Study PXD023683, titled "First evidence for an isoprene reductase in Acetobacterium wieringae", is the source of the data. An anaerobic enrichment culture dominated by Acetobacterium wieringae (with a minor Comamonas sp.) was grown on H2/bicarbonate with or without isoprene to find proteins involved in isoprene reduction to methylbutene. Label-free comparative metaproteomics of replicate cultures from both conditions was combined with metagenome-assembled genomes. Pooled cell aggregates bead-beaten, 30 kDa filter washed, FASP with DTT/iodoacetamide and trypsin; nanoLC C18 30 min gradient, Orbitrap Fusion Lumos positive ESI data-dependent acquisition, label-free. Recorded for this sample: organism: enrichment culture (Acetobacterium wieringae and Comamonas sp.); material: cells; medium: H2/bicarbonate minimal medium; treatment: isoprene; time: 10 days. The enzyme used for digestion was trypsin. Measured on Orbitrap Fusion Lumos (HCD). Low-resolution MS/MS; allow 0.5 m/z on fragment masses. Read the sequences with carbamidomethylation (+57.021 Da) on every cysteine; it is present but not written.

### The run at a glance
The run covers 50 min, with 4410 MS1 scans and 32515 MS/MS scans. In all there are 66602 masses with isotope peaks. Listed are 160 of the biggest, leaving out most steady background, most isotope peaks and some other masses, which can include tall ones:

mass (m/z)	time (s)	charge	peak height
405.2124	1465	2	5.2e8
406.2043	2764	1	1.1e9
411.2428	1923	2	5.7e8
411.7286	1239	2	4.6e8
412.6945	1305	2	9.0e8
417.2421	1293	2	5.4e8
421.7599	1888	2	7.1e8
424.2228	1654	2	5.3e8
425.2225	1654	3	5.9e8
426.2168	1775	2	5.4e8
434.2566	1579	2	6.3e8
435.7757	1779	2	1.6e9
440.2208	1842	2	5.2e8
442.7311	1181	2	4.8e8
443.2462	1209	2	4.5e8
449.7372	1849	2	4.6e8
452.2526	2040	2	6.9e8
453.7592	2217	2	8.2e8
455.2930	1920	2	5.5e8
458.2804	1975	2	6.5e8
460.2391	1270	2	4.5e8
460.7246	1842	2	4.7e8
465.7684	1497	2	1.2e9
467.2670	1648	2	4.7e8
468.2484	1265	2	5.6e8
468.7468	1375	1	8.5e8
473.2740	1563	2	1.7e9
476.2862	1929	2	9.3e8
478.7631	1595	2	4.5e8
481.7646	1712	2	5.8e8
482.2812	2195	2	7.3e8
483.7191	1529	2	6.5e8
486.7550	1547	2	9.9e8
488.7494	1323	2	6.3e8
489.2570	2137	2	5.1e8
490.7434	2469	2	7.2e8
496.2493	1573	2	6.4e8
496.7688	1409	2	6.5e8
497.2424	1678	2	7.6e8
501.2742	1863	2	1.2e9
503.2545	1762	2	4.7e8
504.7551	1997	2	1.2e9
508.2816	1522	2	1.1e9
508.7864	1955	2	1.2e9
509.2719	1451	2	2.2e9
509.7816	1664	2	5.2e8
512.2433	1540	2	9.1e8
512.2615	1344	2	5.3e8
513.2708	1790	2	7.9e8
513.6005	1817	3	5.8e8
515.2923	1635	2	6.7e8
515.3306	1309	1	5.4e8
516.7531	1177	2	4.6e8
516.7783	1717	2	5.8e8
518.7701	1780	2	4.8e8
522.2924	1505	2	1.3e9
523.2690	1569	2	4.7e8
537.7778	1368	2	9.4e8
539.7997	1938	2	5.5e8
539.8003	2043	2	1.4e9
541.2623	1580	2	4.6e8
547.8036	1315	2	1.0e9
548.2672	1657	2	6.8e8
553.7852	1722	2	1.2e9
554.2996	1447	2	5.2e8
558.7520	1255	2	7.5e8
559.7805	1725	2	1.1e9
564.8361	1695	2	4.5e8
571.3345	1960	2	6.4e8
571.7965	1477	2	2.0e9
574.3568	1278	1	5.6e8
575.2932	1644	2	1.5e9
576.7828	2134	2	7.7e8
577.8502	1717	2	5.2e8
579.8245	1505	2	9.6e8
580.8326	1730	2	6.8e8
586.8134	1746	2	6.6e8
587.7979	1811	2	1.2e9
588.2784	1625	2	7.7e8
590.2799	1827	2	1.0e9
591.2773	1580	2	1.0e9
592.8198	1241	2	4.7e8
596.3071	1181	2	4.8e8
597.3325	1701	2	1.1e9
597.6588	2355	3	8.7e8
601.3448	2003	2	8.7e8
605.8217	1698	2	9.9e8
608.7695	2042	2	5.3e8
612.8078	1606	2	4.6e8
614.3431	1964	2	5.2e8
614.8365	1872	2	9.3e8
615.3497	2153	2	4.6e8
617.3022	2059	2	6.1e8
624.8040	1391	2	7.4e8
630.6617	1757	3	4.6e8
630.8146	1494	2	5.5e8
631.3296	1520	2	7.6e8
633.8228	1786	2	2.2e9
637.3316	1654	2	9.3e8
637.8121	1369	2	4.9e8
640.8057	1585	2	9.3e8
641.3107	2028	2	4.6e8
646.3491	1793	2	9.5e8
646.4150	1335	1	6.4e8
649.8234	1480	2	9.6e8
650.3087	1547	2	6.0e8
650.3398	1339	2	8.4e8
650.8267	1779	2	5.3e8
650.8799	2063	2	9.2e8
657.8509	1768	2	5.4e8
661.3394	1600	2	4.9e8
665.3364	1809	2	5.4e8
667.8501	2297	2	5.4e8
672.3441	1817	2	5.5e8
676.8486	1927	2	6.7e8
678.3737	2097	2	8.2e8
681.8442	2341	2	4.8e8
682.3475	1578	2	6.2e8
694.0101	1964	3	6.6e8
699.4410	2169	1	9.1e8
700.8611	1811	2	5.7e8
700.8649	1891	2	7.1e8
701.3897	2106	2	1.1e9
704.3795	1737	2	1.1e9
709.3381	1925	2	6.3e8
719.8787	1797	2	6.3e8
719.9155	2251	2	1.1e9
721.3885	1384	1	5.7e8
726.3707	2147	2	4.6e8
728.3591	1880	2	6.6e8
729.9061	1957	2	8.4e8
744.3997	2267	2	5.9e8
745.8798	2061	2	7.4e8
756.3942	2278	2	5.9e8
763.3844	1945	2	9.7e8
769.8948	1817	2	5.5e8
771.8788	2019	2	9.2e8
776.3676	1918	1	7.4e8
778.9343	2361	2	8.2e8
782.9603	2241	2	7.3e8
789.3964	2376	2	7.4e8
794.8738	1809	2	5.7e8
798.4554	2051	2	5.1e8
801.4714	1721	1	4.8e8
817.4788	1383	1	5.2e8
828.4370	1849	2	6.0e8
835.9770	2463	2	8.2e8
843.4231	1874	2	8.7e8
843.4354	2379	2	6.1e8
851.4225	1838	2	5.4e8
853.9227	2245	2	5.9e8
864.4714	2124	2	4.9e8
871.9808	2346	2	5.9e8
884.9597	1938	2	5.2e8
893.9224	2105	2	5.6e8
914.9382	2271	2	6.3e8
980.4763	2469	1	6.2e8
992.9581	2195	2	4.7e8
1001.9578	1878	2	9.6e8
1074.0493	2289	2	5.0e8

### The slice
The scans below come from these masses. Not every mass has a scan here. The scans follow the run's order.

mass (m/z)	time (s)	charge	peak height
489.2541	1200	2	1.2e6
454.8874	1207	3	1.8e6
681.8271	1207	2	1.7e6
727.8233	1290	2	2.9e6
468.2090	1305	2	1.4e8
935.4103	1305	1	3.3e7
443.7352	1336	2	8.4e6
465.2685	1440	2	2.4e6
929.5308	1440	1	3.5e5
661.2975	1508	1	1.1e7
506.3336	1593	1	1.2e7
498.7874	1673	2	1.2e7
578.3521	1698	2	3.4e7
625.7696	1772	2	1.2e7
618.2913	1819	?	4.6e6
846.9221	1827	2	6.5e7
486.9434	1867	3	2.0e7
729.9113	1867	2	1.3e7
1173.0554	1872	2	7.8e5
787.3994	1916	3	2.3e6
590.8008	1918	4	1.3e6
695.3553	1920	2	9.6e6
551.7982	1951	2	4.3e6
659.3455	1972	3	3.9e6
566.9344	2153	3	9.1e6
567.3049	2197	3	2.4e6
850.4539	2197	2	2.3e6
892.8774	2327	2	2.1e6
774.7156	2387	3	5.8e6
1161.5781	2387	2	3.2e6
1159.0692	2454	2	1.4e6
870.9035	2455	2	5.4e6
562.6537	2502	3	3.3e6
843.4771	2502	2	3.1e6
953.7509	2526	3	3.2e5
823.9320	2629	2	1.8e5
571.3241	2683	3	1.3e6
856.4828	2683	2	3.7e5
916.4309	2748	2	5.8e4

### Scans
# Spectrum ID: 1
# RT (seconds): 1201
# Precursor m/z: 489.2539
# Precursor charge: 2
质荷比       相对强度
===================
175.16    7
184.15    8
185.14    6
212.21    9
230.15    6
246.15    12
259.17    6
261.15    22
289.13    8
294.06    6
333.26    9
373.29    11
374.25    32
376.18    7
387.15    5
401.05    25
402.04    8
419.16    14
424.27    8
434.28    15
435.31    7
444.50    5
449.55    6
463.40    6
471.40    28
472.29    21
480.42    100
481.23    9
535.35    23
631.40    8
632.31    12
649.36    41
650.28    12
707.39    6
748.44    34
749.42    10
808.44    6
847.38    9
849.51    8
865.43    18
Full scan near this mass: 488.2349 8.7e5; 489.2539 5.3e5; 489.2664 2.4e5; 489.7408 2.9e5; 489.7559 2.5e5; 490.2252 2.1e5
Assignment: QTVNTTASR
ID confidence: confident, 99%
Peak identities: y1 (175.16); b2-H2O (212.21); b2 (230.15); y5-H2O++ (259.17); y3 (333.26); y4 (434.28); parent-H2O++ (480.42); y5 (535.35); y6-H2O (631.40); y6-NH3 (632.31); y6 (649.36); y6 iso1 (650.28); y7 (748.44); y7 iso1 (749.42); y8 (849.51)

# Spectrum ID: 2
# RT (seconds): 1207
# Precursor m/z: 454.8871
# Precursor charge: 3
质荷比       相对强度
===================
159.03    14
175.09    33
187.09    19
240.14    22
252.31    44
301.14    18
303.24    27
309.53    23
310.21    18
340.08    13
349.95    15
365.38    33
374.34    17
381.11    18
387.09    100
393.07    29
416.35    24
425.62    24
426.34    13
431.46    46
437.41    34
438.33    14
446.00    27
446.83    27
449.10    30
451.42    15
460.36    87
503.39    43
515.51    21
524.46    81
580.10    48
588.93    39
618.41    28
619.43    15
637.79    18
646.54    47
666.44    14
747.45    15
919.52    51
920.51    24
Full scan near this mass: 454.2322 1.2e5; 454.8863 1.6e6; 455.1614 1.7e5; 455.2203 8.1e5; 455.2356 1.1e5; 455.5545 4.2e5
Assignment: ADEKGDEDSLKR
ID confidence: confident, 99%
Peak identities: y1 (175.09); b2 (187.09); y4++ (252.31); y2 (303.24); y9+++ (349.95); y6++ (374.34); y10+++ (393.07); y3 (416.35); b4-H2O (426.34); y11+++ or y7++ (431.46); parent-H2O+++ (449.10); y8-H2O++ (451.42); y8++ (460.36); y4 (503.39); y9-H2O++ (515.51); y9++ (524.46); y10++ (588.93); y5 (618.41); y11++ (646.54); y6 (747.45); y8 (919.52); y8 iso1 (920.51)

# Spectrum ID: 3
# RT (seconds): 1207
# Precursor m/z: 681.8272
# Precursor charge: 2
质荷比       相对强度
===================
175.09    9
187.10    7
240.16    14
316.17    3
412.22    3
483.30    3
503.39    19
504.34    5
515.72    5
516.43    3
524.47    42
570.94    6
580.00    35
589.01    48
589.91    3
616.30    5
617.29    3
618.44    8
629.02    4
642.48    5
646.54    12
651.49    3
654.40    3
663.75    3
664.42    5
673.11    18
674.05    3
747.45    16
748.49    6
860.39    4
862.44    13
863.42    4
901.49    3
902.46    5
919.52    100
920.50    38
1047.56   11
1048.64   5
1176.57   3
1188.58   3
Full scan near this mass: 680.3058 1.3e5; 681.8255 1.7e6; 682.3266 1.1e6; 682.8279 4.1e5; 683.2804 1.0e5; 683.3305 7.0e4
Same neutral mass as scan 2, in a different charge state and at about the same time. The peaks in common include scan 2's y1, y4, y5, y6, y8, y9++, y10++ and y11++.
Assignment: ADEKGDEDSLKR
ID confidence: confident, 99%
Peak identities: y1 (175.09); b2 (187.10); b3 (316.17); b5-H2O (483.30); y4 (503.39); y4 iso1 (504.34); y9++ (524.47); y10-H2O++ (580.00); y10++ (589.01); b6 (616.30); y5 (618.44); y11++ (646.54); parent-H2O++ (673.11); y6 (747.45); y6 iso1 (748.49); b8 (860.39); y7 (862.44); y7 iso1 (863.42); y8-H2O (901.49); y8-NH3 (902.46); y8 (919.52); y8 iso1 (920.50); y9 (1047.56); y9 iso1 (1048.64); y10 (1176.57); b11 (1188.58)

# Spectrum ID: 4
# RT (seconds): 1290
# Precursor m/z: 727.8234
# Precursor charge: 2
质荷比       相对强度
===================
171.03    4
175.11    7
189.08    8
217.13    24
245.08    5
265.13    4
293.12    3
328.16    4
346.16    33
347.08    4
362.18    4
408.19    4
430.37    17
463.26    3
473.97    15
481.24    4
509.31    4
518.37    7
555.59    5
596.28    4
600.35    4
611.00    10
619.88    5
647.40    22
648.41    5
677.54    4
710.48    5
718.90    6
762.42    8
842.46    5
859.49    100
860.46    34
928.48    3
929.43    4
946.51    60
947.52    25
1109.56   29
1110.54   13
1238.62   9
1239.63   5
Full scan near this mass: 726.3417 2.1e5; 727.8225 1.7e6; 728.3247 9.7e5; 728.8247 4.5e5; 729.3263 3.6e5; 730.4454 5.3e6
Assignment: TDEYSPDENTKR
ID confidence: confident, 99%
Peak identities: y1 (175.11); a2 (189.08); b2 (217.13); b3-H2O (328.16); b3 (346.16); y7++ (430.37); y8++ (473.97); a4 (481.24); b4 (509.31); y4 (518.37); b5 (596.28); y10-H2O++ (611.00); y10++ (619.88); y5 (647.40); y5 iso1 (648.41); y11++ (677.54); parent-H2O++ (718.90); y6 (762.42); y7-NH3 (842.46); y7 (859.49); y7 iso1 (860.46); y8-H2O (928.48); y8-NH3 (929.43); y8 (946.51); y8 iso1 (947.52); y9 (1109.56); y9 iso1 (1110.54); y10 (1238.62); y10 iso1 (1239.63)

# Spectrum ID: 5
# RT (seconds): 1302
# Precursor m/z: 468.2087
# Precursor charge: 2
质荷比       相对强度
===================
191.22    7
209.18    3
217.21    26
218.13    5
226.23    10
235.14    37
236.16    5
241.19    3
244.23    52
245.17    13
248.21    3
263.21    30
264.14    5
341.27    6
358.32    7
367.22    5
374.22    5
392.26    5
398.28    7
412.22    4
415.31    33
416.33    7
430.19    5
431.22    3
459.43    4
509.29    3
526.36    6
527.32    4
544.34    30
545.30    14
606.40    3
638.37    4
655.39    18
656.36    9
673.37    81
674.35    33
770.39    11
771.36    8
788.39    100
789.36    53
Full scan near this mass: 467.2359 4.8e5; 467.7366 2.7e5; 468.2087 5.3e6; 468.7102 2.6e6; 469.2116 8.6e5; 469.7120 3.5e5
Assignment: FDEEGNPK
ID confidence: confident, 99%
Peak identities: y2-H2O (226.23); a2 (235.14); y2 (244.23); b2 (263.21); y3-NH3 (341.27); y3 (358.32); b3-H2O (374.22); b3 (392.26); y4-NH3 (398.28); y4 (415.31); y4 iso1 (416.33); parent-H2O++ (459.43); y5-H2O (526.36); y5 (544.34); y5 iso1 (545.30); y6-H2O (655.39); y6 (673.37); y6 iso1 (674.35); y7-H2O (770.39); y7 (788.39)

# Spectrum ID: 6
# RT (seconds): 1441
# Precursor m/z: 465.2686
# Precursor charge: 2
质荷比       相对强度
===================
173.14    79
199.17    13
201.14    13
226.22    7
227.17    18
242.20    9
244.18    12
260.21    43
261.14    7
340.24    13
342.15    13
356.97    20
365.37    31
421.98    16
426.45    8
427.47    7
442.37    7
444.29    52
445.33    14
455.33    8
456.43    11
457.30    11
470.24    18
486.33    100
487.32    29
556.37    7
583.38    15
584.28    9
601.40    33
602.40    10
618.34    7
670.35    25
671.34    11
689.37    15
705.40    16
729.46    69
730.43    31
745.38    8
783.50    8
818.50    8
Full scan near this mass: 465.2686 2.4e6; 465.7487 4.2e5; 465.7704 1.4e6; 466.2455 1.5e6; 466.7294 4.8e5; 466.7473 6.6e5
Assignment: SLKDPEIK
ID confidence: fairly confident, 95%
Peak identities: a2 (173.14); b2 (201.14); y2-H2O (242.20); y2 (260.21); y6++ (365.37); y7++ (421.98); b4 (444.29); b4 iso1 (445.33); parent-H2O++ (456.43); y4 (486.33); y4 iso1 (487.32); y5-H2O (583.38); y5 (601.40); y5 iso1 (602.40); b6 (670.35); b6 iso1 (671.34); y6 (729.46); y6 iso1 (730.43); b7 (783.50)

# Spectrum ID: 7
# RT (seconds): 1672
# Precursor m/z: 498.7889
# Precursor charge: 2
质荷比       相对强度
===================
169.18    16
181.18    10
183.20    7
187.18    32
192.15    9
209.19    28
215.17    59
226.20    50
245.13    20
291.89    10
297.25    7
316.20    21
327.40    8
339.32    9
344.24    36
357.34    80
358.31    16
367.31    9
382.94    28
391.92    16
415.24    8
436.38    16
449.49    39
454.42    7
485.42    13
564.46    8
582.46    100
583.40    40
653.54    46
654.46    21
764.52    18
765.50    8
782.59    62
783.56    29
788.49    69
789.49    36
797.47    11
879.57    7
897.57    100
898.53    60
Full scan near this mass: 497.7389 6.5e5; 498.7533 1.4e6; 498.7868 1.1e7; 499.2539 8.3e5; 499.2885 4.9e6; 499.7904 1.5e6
Assignment: VDEAPKPLK
ID confidence: confident, 99%
Peak identities: a2 (187.18); b2 (215.17); y5++ (291.89); a3 (316.20); y6++ (327.40); y3-H2O (339.32); b3 (344.24); y3 (357.34); y3 iso1 (358.31); y7-H2O++ (382.94); y7++ (391.92); b4 (415.24); y8++ (449.49); y4 (485.42); y5-H2O (564.46); y5 (582.46); y5 iso1 (583.40); y6 (653.54); y6 iso1 (654.46); y7-H2O (764.52); y7 (782.59); y7 iso1 (783.56); y8-H2O (879.57); y8 (897.57); y8 iso1 (898.53)

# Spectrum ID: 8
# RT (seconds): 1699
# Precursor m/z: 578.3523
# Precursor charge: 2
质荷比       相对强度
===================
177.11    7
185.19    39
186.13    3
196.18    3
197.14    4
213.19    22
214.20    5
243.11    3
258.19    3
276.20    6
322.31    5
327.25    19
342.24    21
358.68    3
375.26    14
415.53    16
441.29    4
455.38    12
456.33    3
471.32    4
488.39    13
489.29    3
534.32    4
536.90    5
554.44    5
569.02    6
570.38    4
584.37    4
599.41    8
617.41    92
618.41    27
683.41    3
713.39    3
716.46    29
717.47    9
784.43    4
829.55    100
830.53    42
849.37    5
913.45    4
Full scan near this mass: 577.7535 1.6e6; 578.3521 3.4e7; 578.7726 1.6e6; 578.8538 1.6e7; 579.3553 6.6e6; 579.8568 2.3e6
Assignment: unassigned

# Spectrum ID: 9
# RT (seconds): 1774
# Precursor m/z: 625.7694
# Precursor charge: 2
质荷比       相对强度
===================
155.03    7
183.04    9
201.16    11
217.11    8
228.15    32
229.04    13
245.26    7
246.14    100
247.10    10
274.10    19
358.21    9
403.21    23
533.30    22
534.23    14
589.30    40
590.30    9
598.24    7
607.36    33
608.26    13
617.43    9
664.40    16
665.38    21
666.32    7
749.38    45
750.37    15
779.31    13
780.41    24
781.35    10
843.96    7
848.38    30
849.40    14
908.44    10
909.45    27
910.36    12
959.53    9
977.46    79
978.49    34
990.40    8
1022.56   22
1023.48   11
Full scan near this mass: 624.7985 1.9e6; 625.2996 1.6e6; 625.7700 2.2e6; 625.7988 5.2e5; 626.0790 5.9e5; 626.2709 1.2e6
Assignment: CIEVCPMDAR
ID confidence: confident, 99%
Peak identities: y2-H2O (228.15); y2 or a2 (246.14); b2 (274.10); b3 (403.21); y5 (589.30); y5 iso1 (590.30); y6 (749.38); y6 iso1 (750.37); y7 (848.38); y7 iso1 (849.40); y8 (977.46); y8 iso1 (978.49)

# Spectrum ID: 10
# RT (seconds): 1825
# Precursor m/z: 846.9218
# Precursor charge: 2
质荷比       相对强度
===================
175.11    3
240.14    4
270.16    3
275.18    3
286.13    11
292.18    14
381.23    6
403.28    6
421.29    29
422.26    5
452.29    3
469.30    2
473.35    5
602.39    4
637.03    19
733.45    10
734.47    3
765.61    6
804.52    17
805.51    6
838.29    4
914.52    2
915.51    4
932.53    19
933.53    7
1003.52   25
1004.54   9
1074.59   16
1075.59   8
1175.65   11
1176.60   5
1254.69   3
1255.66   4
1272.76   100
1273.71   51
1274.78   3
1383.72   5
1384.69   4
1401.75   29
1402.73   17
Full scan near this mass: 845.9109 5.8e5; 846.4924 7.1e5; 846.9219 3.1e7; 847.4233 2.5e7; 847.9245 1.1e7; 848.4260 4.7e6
Assignment: no reliable match

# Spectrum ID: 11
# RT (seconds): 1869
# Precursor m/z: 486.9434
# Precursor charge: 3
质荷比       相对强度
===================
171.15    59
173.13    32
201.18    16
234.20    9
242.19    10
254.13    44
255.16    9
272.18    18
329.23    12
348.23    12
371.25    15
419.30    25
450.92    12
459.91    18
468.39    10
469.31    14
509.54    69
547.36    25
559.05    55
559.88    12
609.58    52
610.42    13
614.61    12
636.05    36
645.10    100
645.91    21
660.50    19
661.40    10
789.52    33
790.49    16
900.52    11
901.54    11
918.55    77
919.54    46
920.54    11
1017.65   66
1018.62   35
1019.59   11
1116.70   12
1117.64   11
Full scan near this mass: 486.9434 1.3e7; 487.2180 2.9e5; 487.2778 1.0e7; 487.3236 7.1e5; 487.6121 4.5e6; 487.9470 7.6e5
Assignment: AVATVVEELKANSK
ID confidence: confident, 99%
Peak identities: b2 (171.15); y2 (234.20); b3 (242.19); y3 (348.23); y4 (419.30); y8-H2O++ (450.92); y8++ (459.91); y9++ (509.54); y5 (547.36); y10++ (559.05); y11++ (609.58); y12-H2O++ (636.05); y12++ (645.10); y6 (660.50); y6 iso1 (661.40); y7 (789.52); y7 iso1 (790.49); y8-H2O (900.52); y8 (918.55); y8 iso1 (919.54); y9 (1017.65); y9 iso1 (1018.62); y10 (1116.70)

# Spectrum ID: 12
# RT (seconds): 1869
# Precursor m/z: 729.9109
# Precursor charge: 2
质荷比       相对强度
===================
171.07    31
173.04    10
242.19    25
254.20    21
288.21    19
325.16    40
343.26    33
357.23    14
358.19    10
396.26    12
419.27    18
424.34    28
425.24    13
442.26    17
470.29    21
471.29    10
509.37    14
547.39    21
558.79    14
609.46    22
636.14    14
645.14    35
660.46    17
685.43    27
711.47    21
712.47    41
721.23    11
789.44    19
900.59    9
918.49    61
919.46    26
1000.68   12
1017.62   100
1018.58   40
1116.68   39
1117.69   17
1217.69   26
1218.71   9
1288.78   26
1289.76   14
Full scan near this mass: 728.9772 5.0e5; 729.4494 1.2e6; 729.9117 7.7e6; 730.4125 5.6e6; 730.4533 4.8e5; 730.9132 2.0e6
Same neutral mass as scan 11, in a different charge state and at about the same time. Recurring here: that scan's y7, y8, y9, y9++, y10, y10++, y11++ and y12++.
Assignment: AVATVVEELKANSK
ID confidence: confident, 99%
Peak identities: b2 (171.07); b3 (242.19); b4-H2O (325.16); b4 (343.26); y4 (419.27); b5-H2O (424.34); b5 (442.26); y9++ (509.37); y5 (547.39); y10++ (558.79); y11++ (609.46); y12-H2O++ (636.14); y12++ (645.14); y6 (660.46); y13-H2O++ (685.43); parent-H2O++ (721.23); y7 (789.44); y8-H2O (900.59); y8 (918.49); y8 iso1 (919.46); y9 (1017.62); y9 iso1 (1018.58); y10 (1116.68); y10 iso1 (1117.69); y11 (1217.69); y11 iso1 (1218.71); y12 (1288.78); y12 iso1 (1289.76)

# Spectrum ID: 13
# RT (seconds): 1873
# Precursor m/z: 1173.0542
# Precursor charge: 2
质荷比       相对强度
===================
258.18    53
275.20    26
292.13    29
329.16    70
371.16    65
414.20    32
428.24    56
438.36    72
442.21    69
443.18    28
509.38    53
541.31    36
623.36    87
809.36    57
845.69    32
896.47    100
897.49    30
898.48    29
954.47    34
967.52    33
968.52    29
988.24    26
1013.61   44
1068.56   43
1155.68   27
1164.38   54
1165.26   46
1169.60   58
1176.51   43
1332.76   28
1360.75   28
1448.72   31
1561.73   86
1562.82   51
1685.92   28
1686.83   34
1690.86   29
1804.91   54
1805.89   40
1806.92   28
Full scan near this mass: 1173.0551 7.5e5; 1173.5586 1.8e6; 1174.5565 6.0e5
Assignment: AAIDAVDKNDYTTASWNAYQK
ID confidence: confident, 99%
Peak identities: y2 (275.20); b4 (371.16); y3 (438.36); b5 (442.21); b5 iso1 (443.18); y4 (509.38); b6 (541.31); y5 (623.36); y6 (809.36); y14++ (845.69); y7 (896.47); y7 iso1 (897.49); b18++ (954.47); y8 (967.52); y17++ (988.24); b10 (1013.61); y9 (1068.56); parent-H2O++ (1164.38); y10 (1169.60); b11 (1176.51); y11 (1332.76); b13-H2O (1360.75); y13 (1561.73); y13 iso1 (1562.82); y15 (1804.91); y15 iso1 (1805.89)

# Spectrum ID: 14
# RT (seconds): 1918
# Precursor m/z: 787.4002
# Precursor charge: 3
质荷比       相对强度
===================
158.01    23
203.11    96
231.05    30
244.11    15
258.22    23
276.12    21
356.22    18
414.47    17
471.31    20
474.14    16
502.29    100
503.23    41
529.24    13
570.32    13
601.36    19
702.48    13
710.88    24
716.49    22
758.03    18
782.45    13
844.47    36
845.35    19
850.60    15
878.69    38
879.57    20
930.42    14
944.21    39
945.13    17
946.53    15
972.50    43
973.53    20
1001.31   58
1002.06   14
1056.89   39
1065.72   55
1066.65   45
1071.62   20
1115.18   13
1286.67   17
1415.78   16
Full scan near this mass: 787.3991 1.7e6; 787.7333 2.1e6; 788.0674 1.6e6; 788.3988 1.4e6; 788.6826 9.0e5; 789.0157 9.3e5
Assignment: MVENMGGKVETIVKENVPEEK
ID confidence: confident, 99%
Peak identities: a2 (203.11); b2 (231.05); y2-H2O (258.22); y2 (276.12); b4 (474.14); y4 (502.29); y4 iso1 (503.23); b10-H2O++ (529.24); y5 (601.36); y19+++ (710.88); y7 (844.47); y7 iso1 (845.35); y16++ (878.69); b17++ (930.42); y17++ (944.21); b9 (946.53); y8 (972.50); y8 iso1 (973.53); y18++ (1001.31); y19++ (1065.72); y9 (1071.62); y20++ (1115.18)

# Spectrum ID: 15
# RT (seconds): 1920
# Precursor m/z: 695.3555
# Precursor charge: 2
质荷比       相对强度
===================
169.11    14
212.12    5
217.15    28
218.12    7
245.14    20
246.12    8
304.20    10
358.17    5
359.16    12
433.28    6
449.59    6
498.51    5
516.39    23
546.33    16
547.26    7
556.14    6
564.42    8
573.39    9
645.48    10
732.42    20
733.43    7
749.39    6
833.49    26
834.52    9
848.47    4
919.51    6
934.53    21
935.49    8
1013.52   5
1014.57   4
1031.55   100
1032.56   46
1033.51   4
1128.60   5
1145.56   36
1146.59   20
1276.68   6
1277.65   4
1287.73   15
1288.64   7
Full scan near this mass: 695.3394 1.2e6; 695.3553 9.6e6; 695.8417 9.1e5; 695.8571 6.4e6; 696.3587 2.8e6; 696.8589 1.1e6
Assignment: IMNPTTSVLEER
ID confidence: confident, 99%
Peak identities: a2 (217.15); b2 (245.14); y2 (304.20); b3 (359.16); y3 (433.28); y9++ (516.39); y4 (546.33); y4 iso1 (547.26); y10-H2O++ (564.42); y10++ (573.39); y5 (645.48); y6 (732.42); y6 iso1 (733.43); y7 (833.49); y7 iso1 (834.52); y8 (934.53); y8 iso1 (935.49); y9-H2O (1013.52); y9 (1031.55); y9 iso1 (1032.56); y10-NH3 (1128.60); y10 (1145.56); y10 iso1 (1146.59); y11 (1276.68); y11 iso1 (1277.65)

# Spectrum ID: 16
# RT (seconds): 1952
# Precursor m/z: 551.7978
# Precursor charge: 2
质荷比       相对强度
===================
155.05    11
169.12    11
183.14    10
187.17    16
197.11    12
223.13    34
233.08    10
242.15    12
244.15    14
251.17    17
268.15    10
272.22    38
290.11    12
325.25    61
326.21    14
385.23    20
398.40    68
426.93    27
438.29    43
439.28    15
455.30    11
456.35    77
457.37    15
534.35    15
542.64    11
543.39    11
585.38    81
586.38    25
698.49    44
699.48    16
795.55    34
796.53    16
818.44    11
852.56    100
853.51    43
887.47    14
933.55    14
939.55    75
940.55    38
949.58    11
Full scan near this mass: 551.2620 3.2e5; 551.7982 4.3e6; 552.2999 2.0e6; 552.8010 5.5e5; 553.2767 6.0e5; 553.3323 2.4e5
Assignment: YSGPLEAIPR
ID confidence: confident, 99%
Peak identities: a2 (223.13); b2-H2O (233.08); b2 (251.17); y2 (272.22); b3-H2O (290.11); y3 (385.23); y7++ (398.40); y8++ (426.93); y4-H2O (438.29); y4 (456.35); y4 iso1 (457.37); y5 (585.38); y5 iso1 (586.38); y6 (698.49); y6 iso1 (699.48); y7 (795.55); y7 iso1 (796.53); y8 (852.56); y8 iso1 (853.51); y9 (939.55); y9 iso1 (940.55)

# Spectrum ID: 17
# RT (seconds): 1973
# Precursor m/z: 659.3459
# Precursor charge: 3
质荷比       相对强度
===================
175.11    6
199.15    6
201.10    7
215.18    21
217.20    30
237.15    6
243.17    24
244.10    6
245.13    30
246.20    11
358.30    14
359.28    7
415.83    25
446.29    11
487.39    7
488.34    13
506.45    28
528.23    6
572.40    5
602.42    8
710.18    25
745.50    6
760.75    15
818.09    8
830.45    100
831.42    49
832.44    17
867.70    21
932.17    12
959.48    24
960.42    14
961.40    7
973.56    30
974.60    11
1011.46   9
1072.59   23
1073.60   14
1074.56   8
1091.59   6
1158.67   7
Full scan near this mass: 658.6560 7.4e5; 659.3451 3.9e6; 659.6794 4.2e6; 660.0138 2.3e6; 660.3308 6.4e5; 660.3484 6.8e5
Assignment: IEVDTPYGKPSDDISLVK
ID confidence: confident, 99%
Peak identities: a2 (215.18); b2 (243.17); y2 (246.20); y4 (446.29); y9++ (487.39); y13++ (710.18); y14++ (760.75); y15++ (818.09); y16++ (867.70); y17++ (932.17); y9 (973.56); y9 iso1 (974.60); y11 (1158.67)

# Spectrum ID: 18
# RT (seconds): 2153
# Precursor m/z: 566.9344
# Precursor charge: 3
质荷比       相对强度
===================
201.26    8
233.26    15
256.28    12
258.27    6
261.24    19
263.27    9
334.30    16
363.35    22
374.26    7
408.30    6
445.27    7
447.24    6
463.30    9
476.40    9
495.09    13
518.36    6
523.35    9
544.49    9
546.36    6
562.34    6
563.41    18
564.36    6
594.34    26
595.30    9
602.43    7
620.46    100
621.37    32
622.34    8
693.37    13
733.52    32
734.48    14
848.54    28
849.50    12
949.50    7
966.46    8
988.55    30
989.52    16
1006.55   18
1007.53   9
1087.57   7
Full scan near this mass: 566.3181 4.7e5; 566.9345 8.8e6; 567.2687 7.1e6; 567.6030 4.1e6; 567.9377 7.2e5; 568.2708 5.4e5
Assignment: MEFDAVGTDLGSISEK
ID confidence: confident, 99%
Peak identities: a2 (233.26); y2-H2O (258.27); b2 (261.24); y3 (363.35); b3 (408.30); y4 (476.40); y10-H2O++ (495.09); b4 (523.35); y11-H2O++ (544.49); y5-NH3 (546.36); y5 (563.41); y5 iso1 (564.36); b5 (594.34); b5 iso1 (595.30); y6-H2O (602.43); y6 (620.46); y6 iso1 (621.37); b6 (693.37); y7 (733.52); y7 iso1 (734.48); y8 (848.54); y8 iso1 (849.50); y9 (949.50); b9 (966.46); y10 (1006.55); y10 iso1 (1007.53)

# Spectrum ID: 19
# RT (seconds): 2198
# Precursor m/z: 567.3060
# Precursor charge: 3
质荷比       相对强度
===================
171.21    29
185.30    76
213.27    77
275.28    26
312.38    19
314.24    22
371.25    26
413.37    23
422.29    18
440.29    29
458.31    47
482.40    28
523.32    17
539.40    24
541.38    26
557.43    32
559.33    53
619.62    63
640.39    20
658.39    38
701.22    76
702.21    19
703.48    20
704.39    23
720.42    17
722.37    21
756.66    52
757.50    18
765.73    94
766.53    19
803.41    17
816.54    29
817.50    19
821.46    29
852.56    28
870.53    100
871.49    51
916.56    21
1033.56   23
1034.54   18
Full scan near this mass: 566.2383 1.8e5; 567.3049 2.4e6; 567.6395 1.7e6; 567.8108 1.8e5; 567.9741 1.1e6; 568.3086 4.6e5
Assignment: GIEYGGAHVISDLIAGK
ID confidence: confident, 99%
Peak identities: b2 (171.21); y3 (275.28); y4-NH3 (371.25); y13+++ (413.37); y9++ (458.31); b6-H2O (559.33); y13++ (619.62); y14++ (701.22); y7 (703.48); b14-H2O++ (704.39); y15++ (765.73); y8 (816.54); y8 iso1 (817.50)

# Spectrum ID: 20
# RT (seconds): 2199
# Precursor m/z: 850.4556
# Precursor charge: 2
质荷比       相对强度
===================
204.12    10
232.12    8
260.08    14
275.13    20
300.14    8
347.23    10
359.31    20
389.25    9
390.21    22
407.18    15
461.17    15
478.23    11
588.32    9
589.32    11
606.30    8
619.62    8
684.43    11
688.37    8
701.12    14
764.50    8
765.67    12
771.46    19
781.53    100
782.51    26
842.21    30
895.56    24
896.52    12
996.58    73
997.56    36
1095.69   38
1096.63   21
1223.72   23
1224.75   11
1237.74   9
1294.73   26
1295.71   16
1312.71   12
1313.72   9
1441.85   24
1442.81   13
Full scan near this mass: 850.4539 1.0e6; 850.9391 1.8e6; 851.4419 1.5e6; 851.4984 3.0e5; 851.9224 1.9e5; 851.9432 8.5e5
The same neutral mass as scan 19, in a different charge state and at about the same time. The peaks in common include scan 19's y3, y13++, y14++ and y15++.
Assignment: GIEYGGAHVISDLIAGK
ID confidence: fairly confident, 90%
Peak identities: y2 (204.12); y3 (275.13); b3 (300.14); y13++ (619.62); y14++ (701.12); y15++ (765.67); y13 (1237.74); b13-H2O (1294.73); b13-H2O iso1 (1295.71); b13 (1312.71); b13 iso1 (1313.72)

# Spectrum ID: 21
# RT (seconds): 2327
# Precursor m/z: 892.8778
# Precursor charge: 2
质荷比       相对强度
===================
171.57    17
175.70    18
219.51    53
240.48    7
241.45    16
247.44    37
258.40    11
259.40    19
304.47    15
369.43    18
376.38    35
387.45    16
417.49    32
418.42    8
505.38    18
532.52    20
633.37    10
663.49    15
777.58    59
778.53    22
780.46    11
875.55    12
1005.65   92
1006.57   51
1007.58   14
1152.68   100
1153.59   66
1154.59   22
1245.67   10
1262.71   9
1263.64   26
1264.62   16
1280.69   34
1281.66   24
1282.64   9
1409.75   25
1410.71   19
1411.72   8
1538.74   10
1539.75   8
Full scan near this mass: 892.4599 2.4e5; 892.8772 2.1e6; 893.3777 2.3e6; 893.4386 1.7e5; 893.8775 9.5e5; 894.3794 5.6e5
Assignment: DMEEQFLDNMDIER
ID confidence: confident, 99%
Peak identities: a2 (219.51); b2 (247.44); y2 (304.47); b3 (376.38); y3 (417.49); y3 iso1 (418.42); b4 (505.38); y4 (532.52); b5 (633.37); y5 (663.49); y6 (777.58); y6 iso1 (778.53); b6 (780.46); b7-H2O or y7-NH3 (875.55); y8 (1005.65); y8 iso1 (1006.57); y9 (1152.68); y9 iso1 (1153.59); y10-H2O (1262.71); y10-NH3 (1263.64); y10-NH3 iso1 (1264.62); y10 (1280.69); y10 iso1 (1281.66); y11 (1409.75); y11 iso1 (1410.71); y12 (1538.74); y12 iso1 (1539.75)

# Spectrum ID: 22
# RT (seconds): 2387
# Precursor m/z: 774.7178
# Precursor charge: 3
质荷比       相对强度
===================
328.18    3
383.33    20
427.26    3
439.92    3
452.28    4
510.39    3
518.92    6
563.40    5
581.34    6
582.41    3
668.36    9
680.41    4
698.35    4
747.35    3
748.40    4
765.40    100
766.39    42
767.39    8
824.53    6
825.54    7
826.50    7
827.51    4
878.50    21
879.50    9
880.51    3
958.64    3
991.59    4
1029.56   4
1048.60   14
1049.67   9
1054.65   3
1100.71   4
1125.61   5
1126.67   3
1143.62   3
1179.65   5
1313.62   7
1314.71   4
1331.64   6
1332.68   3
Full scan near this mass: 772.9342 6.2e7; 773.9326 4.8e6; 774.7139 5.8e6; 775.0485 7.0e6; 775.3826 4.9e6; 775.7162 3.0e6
Assignment: LGTPMVVDATSAMGILPSENYR
ID confidence: fairly confident, 90%
Peak identities: y6++ (383.33); y7++ (439.92); y3 (452.28); y5 (668.36); b7-H2O (680.41); b7 (698.35); y6-H2O (747.35); y6-NH3 (748.40); y6 (765.40); y6 iso1 (766.39); y7 (878.50); y7 iso1 (879.50); y8 (991.59); y9 (1048.60); y9 iso1 (1049.67); b11-H2O (1054.65); b12-H2O (1125.61); b12-H2O iso1 (1126.67); b12 (1143.62); y10 (1179.65); b14 (1331.64); b14 iso1 (1332.68)

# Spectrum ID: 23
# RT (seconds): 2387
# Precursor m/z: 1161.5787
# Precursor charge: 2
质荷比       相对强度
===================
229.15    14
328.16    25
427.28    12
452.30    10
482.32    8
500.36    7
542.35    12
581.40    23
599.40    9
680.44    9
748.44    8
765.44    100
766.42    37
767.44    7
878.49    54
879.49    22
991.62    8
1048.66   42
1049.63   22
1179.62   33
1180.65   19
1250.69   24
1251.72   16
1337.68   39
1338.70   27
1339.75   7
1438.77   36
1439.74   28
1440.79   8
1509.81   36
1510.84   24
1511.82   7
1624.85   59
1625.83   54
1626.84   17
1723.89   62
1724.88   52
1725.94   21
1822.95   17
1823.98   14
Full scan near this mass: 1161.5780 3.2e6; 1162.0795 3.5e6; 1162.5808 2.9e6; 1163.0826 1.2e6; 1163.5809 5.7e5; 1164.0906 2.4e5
The same neutral mass as scan 22, at another charge and at about the same time. Recurring here: scan 22's y3, y6, y7, y8, y9 and y10.
Assignment: LGTPMVVDATSAMGILPSENYR
ID confidence: confident, 99%
Peak identities: y3 (452.30); b5-H2O (482.32); b5 (500.36); b6-H2O or y4 (581.40); b6 (599.40); b7-H2O (680.44); y6-NH3 (748.44); y6 (765.44); y6 iso1 (766.42); y7 (878.49); y7 iso1 (879.49); y8 (991.62); y9 (1048.66); y9 iso1 (1049.63); y10 (1179.62); y10 iso1 (1180.65); y11 (1250.69); y11 iso1 (1251.72); y12 (1337.68); y12 iso1 (1338.70); y13 (1438.77); y13 iso1 (1439.74); y14 (1509.81); y14 iso1 (1510.84); y15 (1624.85); y15 iso1 (1625.83); y16 (1723.89); y16 iso1 (1724.88); y17 (1822.95); y17 iso1 (1823.98)

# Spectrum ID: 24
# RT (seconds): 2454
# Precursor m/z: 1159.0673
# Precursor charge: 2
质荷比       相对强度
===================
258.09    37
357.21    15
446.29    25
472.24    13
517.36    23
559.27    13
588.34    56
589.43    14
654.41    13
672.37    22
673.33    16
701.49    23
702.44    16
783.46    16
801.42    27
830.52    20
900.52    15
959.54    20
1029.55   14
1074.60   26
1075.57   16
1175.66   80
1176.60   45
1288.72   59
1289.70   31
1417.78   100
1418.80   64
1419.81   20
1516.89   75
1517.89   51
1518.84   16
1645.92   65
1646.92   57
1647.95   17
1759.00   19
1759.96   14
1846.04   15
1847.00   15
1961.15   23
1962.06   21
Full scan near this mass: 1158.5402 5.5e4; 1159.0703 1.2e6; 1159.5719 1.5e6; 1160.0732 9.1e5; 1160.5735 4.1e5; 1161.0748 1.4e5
Assignment: GAEVDSLEVEITDEEIAADLAK
ID confidence: confident, 99%
Peak identities: b3 (258.09); b4 (357.21); y4 (446.29); b5 (472.24); y5 (517.36); b6 (559.27); y6 (588.34); y6 iso1 (589.43); b7-H2O (654.41); b7 (672.37); y7 (701.49); b8-H2O (783.46); b8 (801.42); y8 (830.52); b9 (900.52); y9 (959.54); b10 (1029.55); y10 (1074.60); y10 iso1 (1075.57); y11 (1175.66); y11 iso1 (1176.60); y12 (1288.72); y12 iso1 (1289.70); y13 (1417.78); y13 iso1 (1418.80); y14 (1516.89); y14 iso1 (1517.89); y15 (1645.92); y15 iso1 (1646.92); y16 (1759.00); y16 iso1 (1759.96); y17 (1846.04); y17 iso1 (1847.00); y18 (1961.15); y18 iso1 (1962.06)

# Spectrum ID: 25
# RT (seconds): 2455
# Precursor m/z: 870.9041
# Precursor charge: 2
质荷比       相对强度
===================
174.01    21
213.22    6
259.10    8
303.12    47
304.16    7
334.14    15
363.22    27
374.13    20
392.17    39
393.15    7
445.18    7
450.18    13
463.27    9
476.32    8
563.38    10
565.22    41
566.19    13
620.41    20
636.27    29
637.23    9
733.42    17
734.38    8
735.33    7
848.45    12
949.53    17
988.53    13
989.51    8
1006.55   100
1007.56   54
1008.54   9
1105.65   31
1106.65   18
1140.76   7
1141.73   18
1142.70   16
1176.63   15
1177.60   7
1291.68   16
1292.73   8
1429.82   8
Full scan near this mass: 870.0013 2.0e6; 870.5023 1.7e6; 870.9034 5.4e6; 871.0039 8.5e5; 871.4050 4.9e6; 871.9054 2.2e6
Relative to scan 18, this peptide measures about 42.01 Da heavier. Recurring here: that scan's y3, y4, y5, y6, y7, y8, y9 and y10. Shifted by that mass: that scan's b2 to 303.12, b3 to 450.18, b4 to 565.22, b5 to 636.27, b6 to 735.33.
Assignment: (ac)-MEFDAVGTDLGSISEK
ID confidence: confident, 99%
Peak identities: b1 (174.01); y2-NH3 (259.10); b2 (303.12); y3 (363.22); b3 (450.18); y4 (476.32); y5 (563.38); b4 (565.22); b4 iso1 (566.19); y6 (620.41); b5 (636.27); b5 iso1 (637.23); y7 (733.42); y7 iso1 (734.38); b6 (735.33); y8 (848.45); y9 (949.53); y10-H2O (988.53); y10 (1006.55); y10 iso1 (1007.56); y11 (1105.65); y11 iso1 (1106.65); y12 (1176.63); y12 iso1 (1177.60); y13 (1291.68); y13 iso1 (1292.73)

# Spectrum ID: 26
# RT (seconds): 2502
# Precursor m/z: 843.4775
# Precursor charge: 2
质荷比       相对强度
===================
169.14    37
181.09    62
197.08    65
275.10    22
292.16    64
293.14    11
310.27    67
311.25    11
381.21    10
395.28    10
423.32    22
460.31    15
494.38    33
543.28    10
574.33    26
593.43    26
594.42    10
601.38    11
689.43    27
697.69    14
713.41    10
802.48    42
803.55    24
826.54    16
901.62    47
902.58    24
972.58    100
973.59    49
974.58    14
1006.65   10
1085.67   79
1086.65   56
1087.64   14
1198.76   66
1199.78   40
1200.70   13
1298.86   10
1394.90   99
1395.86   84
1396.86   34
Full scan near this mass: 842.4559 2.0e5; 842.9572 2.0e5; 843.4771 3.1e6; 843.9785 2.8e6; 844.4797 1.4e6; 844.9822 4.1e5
Assignment: YQPVIIAVIDNAEIK
ID confidence: confident, 99%
Peak identities: b2-NH3 (275.10); b2 (292.16); y4 (460.31); y10++ (543.28); y5 (574.33); b5 (601.38); y6 (689.43); y7 (802.48); y7 iso1 (803.55); y8 (901.62); y8 iso1 (902.58); y9 (972.58); y9 iso1 (973.59); y10 (1085.67); y10 iso1 (1086.65); y11 (1198.76); y11 iso1 (1199.78); y13 (1394.90); y13 iso1 (1395.86)

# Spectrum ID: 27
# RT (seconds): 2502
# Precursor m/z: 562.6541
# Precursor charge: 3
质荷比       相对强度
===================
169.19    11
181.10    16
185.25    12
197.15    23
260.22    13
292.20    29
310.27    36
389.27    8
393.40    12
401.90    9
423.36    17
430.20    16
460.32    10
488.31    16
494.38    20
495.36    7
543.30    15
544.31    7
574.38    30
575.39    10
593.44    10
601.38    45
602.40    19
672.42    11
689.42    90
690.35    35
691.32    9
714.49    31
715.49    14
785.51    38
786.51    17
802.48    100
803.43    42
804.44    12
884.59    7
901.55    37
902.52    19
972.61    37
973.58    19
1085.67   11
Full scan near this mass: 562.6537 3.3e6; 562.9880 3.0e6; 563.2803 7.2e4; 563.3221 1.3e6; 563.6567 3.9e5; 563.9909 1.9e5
The same neutral mass as scan 26, in a different charge state and at about the same time. Shared peaks include that scan's y4, y5, y6, y7, y8, y9, y10 and y10++.
Assignment: YQPVIIAVIDNAEIK
ID confidence: confident, 99%
Peak identities: y2 (260.22); b2 (292.20); b7++ (393.40); y7++ (401.90); y4 (460.32); b4 (488.31); y10++ (543.30); y5 (574.38); y5 iso1 (575.39); b5 (601.38); b5 iso1 (602.40); y6-NH3 (672.42); y6 (689.42); y6 iso1 (690.35); b6 (714.49); b6 iso1 (715.49); b7 (785.51); b7 iso1 (786.51); y7 (802.48); y7 iso1 (803.43); b8 (884.59); y8 (901.55); y8 iso1 (902.52); y9 (972.61); y9 iso1 (973.58); y10 (1085.67)

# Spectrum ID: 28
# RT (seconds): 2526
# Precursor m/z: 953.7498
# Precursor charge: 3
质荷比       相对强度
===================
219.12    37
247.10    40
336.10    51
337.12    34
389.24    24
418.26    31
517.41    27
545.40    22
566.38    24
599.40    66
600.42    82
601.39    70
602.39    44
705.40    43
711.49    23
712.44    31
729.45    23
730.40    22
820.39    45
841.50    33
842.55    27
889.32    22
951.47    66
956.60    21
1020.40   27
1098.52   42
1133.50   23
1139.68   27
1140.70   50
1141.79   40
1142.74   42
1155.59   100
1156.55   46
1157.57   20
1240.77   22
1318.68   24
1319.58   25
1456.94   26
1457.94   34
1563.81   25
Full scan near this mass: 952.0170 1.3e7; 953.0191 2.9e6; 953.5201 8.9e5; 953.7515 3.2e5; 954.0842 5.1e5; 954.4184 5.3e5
Assignment: DMVDQGCTIIYGTSYGFMDGMVEAAK
ID confidence: fairly confident, 90%
Peak identities: a2 (219.12); b2 (247.10); y4 (418.26); y5 (517.41); y7 (705.40); y8 (820.39); b8-H2O (889.32); y9 (951.47); b9 (1020.40); y10 (1098.52); b10 (1133.50); y11 (1155.59); y11 iso1 (1156.55); y12 (1318.68); y12 iso1 (1319.58); y15 (1563.81)

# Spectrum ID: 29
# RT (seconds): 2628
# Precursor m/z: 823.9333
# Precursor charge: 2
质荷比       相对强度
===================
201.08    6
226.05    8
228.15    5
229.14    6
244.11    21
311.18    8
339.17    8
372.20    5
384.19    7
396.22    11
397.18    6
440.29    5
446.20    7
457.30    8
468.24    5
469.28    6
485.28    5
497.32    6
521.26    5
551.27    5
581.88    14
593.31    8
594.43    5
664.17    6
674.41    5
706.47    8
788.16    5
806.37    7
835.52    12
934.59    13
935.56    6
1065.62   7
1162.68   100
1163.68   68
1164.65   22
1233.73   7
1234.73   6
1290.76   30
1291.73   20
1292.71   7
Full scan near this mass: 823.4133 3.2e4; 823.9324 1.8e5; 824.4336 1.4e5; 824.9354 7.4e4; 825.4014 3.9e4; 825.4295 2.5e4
Assignment: ENIGAPMVEIFSAIR
ID confidence: confident, 99%
Peak identities: b2-H2O (226.05); b2 (244.11); b3-H2O (339.17); b4-H2O (396.22); y4 (446.20); a5 (457.30); b5-NH3 (468.24); b5 (485.28); y10++ (581.88); y5 (593.31); y6 (706.47); y7 (835.52); y8 (934.59); y8 iso1 (935.56); y9 (1065.62); y10 (1162.68); y10 iso1 (1163.68); y11 (1233.73); y11 iso1 (1234.73); y12 (1290.76); y12 iso1 (1291.73)

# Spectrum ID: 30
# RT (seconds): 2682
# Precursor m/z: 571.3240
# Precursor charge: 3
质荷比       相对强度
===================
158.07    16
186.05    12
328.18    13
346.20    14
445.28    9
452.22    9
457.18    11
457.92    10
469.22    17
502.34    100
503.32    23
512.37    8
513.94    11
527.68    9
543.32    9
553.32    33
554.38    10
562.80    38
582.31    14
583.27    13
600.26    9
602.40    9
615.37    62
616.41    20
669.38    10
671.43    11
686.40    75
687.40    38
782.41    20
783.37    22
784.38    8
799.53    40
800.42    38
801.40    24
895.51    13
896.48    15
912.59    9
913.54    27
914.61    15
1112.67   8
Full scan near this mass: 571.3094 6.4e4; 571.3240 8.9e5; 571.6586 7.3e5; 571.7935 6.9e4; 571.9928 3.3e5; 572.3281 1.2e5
Assignment: NAEATIAELLALGVQAK
ID confidence: confident, 99%
Peak identities: a2 (158.07); b2 (186.05); y3-H2O (328.18); y3 (346.20); y4 (445.28); b9++ or y9++ (457.18); b5-H2O (469.22); y5 (502.34); y5 iso1 (503.32); y10-H2O++ (512.37); b10++ (513.94); b6-H2O (582.31); b6 (600.26); y6 (615.37); y6 iso1 (616.41); y7-NH3 (669.38); b7 (671.43); y7 (686.40); y7 iso1 (687.40); b16++ or b8-NH3 (783.37); y8 or y16++ (799.53); b9-NH3 (896.48); y9 (912.59); b9 (913.54); b9 iso1 (914.61); y11 (1112.67)

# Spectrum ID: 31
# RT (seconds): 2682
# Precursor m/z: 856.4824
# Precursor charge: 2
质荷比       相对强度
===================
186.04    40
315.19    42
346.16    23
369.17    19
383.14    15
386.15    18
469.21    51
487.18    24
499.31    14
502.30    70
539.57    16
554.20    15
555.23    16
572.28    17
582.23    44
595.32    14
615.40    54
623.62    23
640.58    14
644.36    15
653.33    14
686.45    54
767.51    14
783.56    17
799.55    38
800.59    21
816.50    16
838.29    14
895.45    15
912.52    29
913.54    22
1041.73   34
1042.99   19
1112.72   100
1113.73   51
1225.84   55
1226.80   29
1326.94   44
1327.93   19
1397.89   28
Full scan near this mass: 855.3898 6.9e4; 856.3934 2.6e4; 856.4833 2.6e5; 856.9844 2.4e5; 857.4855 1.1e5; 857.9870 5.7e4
Same neutral mass as scan 30, in a different charge state and at about the same time. Shared peaks include scan 30's b2, b9, y3, y5, y6, y7, y9 and y11.
Assignment: NAEATIAELLALGVQAK
ID confidence: confident, 99%
Peak identities: b2 (186.04); b3 (315.19); y3 (346.16); b4-NH3 (369.17); b4 (386.15); b5-H2O (469.21); b5 (487.18); y5 (502.30); a6 (572.28); b6-H2O (582.23); y6 (615.40); b7-H2O (653.33); y7 (686.45); y8 (799.55); y8 iso1 (800.59); b9-H2O (895.45); y9 (912.52); b9 (913.54); y10 (1041.73); y11 (1112.72); y11 iso1 (1113.73); y12 (1225.84); y12 iso1 (1226.80); y13 (1326.94); y13 iso1 (1327.93); y14 (1397.89)

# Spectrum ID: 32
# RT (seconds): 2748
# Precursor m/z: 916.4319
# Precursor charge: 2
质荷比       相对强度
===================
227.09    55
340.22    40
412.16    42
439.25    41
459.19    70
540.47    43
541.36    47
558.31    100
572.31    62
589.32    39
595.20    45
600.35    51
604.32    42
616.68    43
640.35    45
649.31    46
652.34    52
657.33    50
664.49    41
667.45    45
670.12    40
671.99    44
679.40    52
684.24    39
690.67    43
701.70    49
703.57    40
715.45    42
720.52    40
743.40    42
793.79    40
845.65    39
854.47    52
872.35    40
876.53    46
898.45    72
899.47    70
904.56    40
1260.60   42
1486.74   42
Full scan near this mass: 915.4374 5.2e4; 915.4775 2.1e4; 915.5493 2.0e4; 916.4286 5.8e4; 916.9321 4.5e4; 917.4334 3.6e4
Assignment: WGLPWQESFEPELVD
ID confidence: tentative, 60%
Peak identities: y5 (572.31); b5 (640.35); b10 (1260.60); b12 (1486.74)

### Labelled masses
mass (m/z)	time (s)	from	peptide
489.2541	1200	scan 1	QTVNTTASR
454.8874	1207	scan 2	ADEKGDEDSLKR
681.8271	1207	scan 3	ADEKGDEDSLKR
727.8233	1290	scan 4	TDEYSPDENTKR
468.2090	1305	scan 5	FDEEGNPK
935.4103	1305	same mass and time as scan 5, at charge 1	FDEEGNPK
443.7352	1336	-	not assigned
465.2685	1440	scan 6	SLKDPEIK
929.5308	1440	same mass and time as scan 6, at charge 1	SLKDPEIK
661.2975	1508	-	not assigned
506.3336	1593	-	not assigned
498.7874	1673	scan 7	VDEAPKPLK
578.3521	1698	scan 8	not assigned
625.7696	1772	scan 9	CIEVCPMDAR
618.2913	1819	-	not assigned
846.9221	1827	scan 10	not assigned
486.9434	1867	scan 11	AVATVVEELKANSK
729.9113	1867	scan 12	AVATVVEELKANSK
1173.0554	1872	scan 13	AAIDAVDKNDYTTASWNAYQK
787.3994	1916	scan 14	MVENMGGKVETIVKENVPEEK
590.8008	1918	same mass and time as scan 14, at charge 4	MVENMGGKVETIVKENVPEEK
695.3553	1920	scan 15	IMNPTTSVLEER
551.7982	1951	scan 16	YSGPLEAIPR
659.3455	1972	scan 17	IEVDTPYGKPSDDISLVK
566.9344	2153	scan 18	MEFDAVGTDLGSISEK
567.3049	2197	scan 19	GIEYGGAHVISDLIAGK
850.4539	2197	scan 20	GIEYGGAHVISDLIAGK
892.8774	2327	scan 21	DMEEQFLDNMDIER
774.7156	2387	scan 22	LGTPMVVDATSAMGILPSENYR
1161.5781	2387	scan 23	LGTPMVVDATSAMGILPSENYR
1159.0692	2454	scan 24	GAEVDSLEVEITDEEIAADLAK
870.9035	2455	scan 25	(ac)-MEFDAVGTDLGSISEK
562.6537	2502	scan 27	YQPVIIAVIDNAEIK
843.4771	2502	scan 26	YQPVIIAVIDNAEIK
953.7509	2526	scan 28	DMVDQGCTIIYGTSYGFMDGMVEAAK
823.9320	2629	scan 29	ENIGAPMVEIFSAIR
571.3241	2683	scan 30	NAEATIAELLALGVQAK
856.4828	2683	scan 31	NAEATIAELLALGVQAK
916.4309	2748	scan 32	WGLPWQESFEPELVD (uncertain)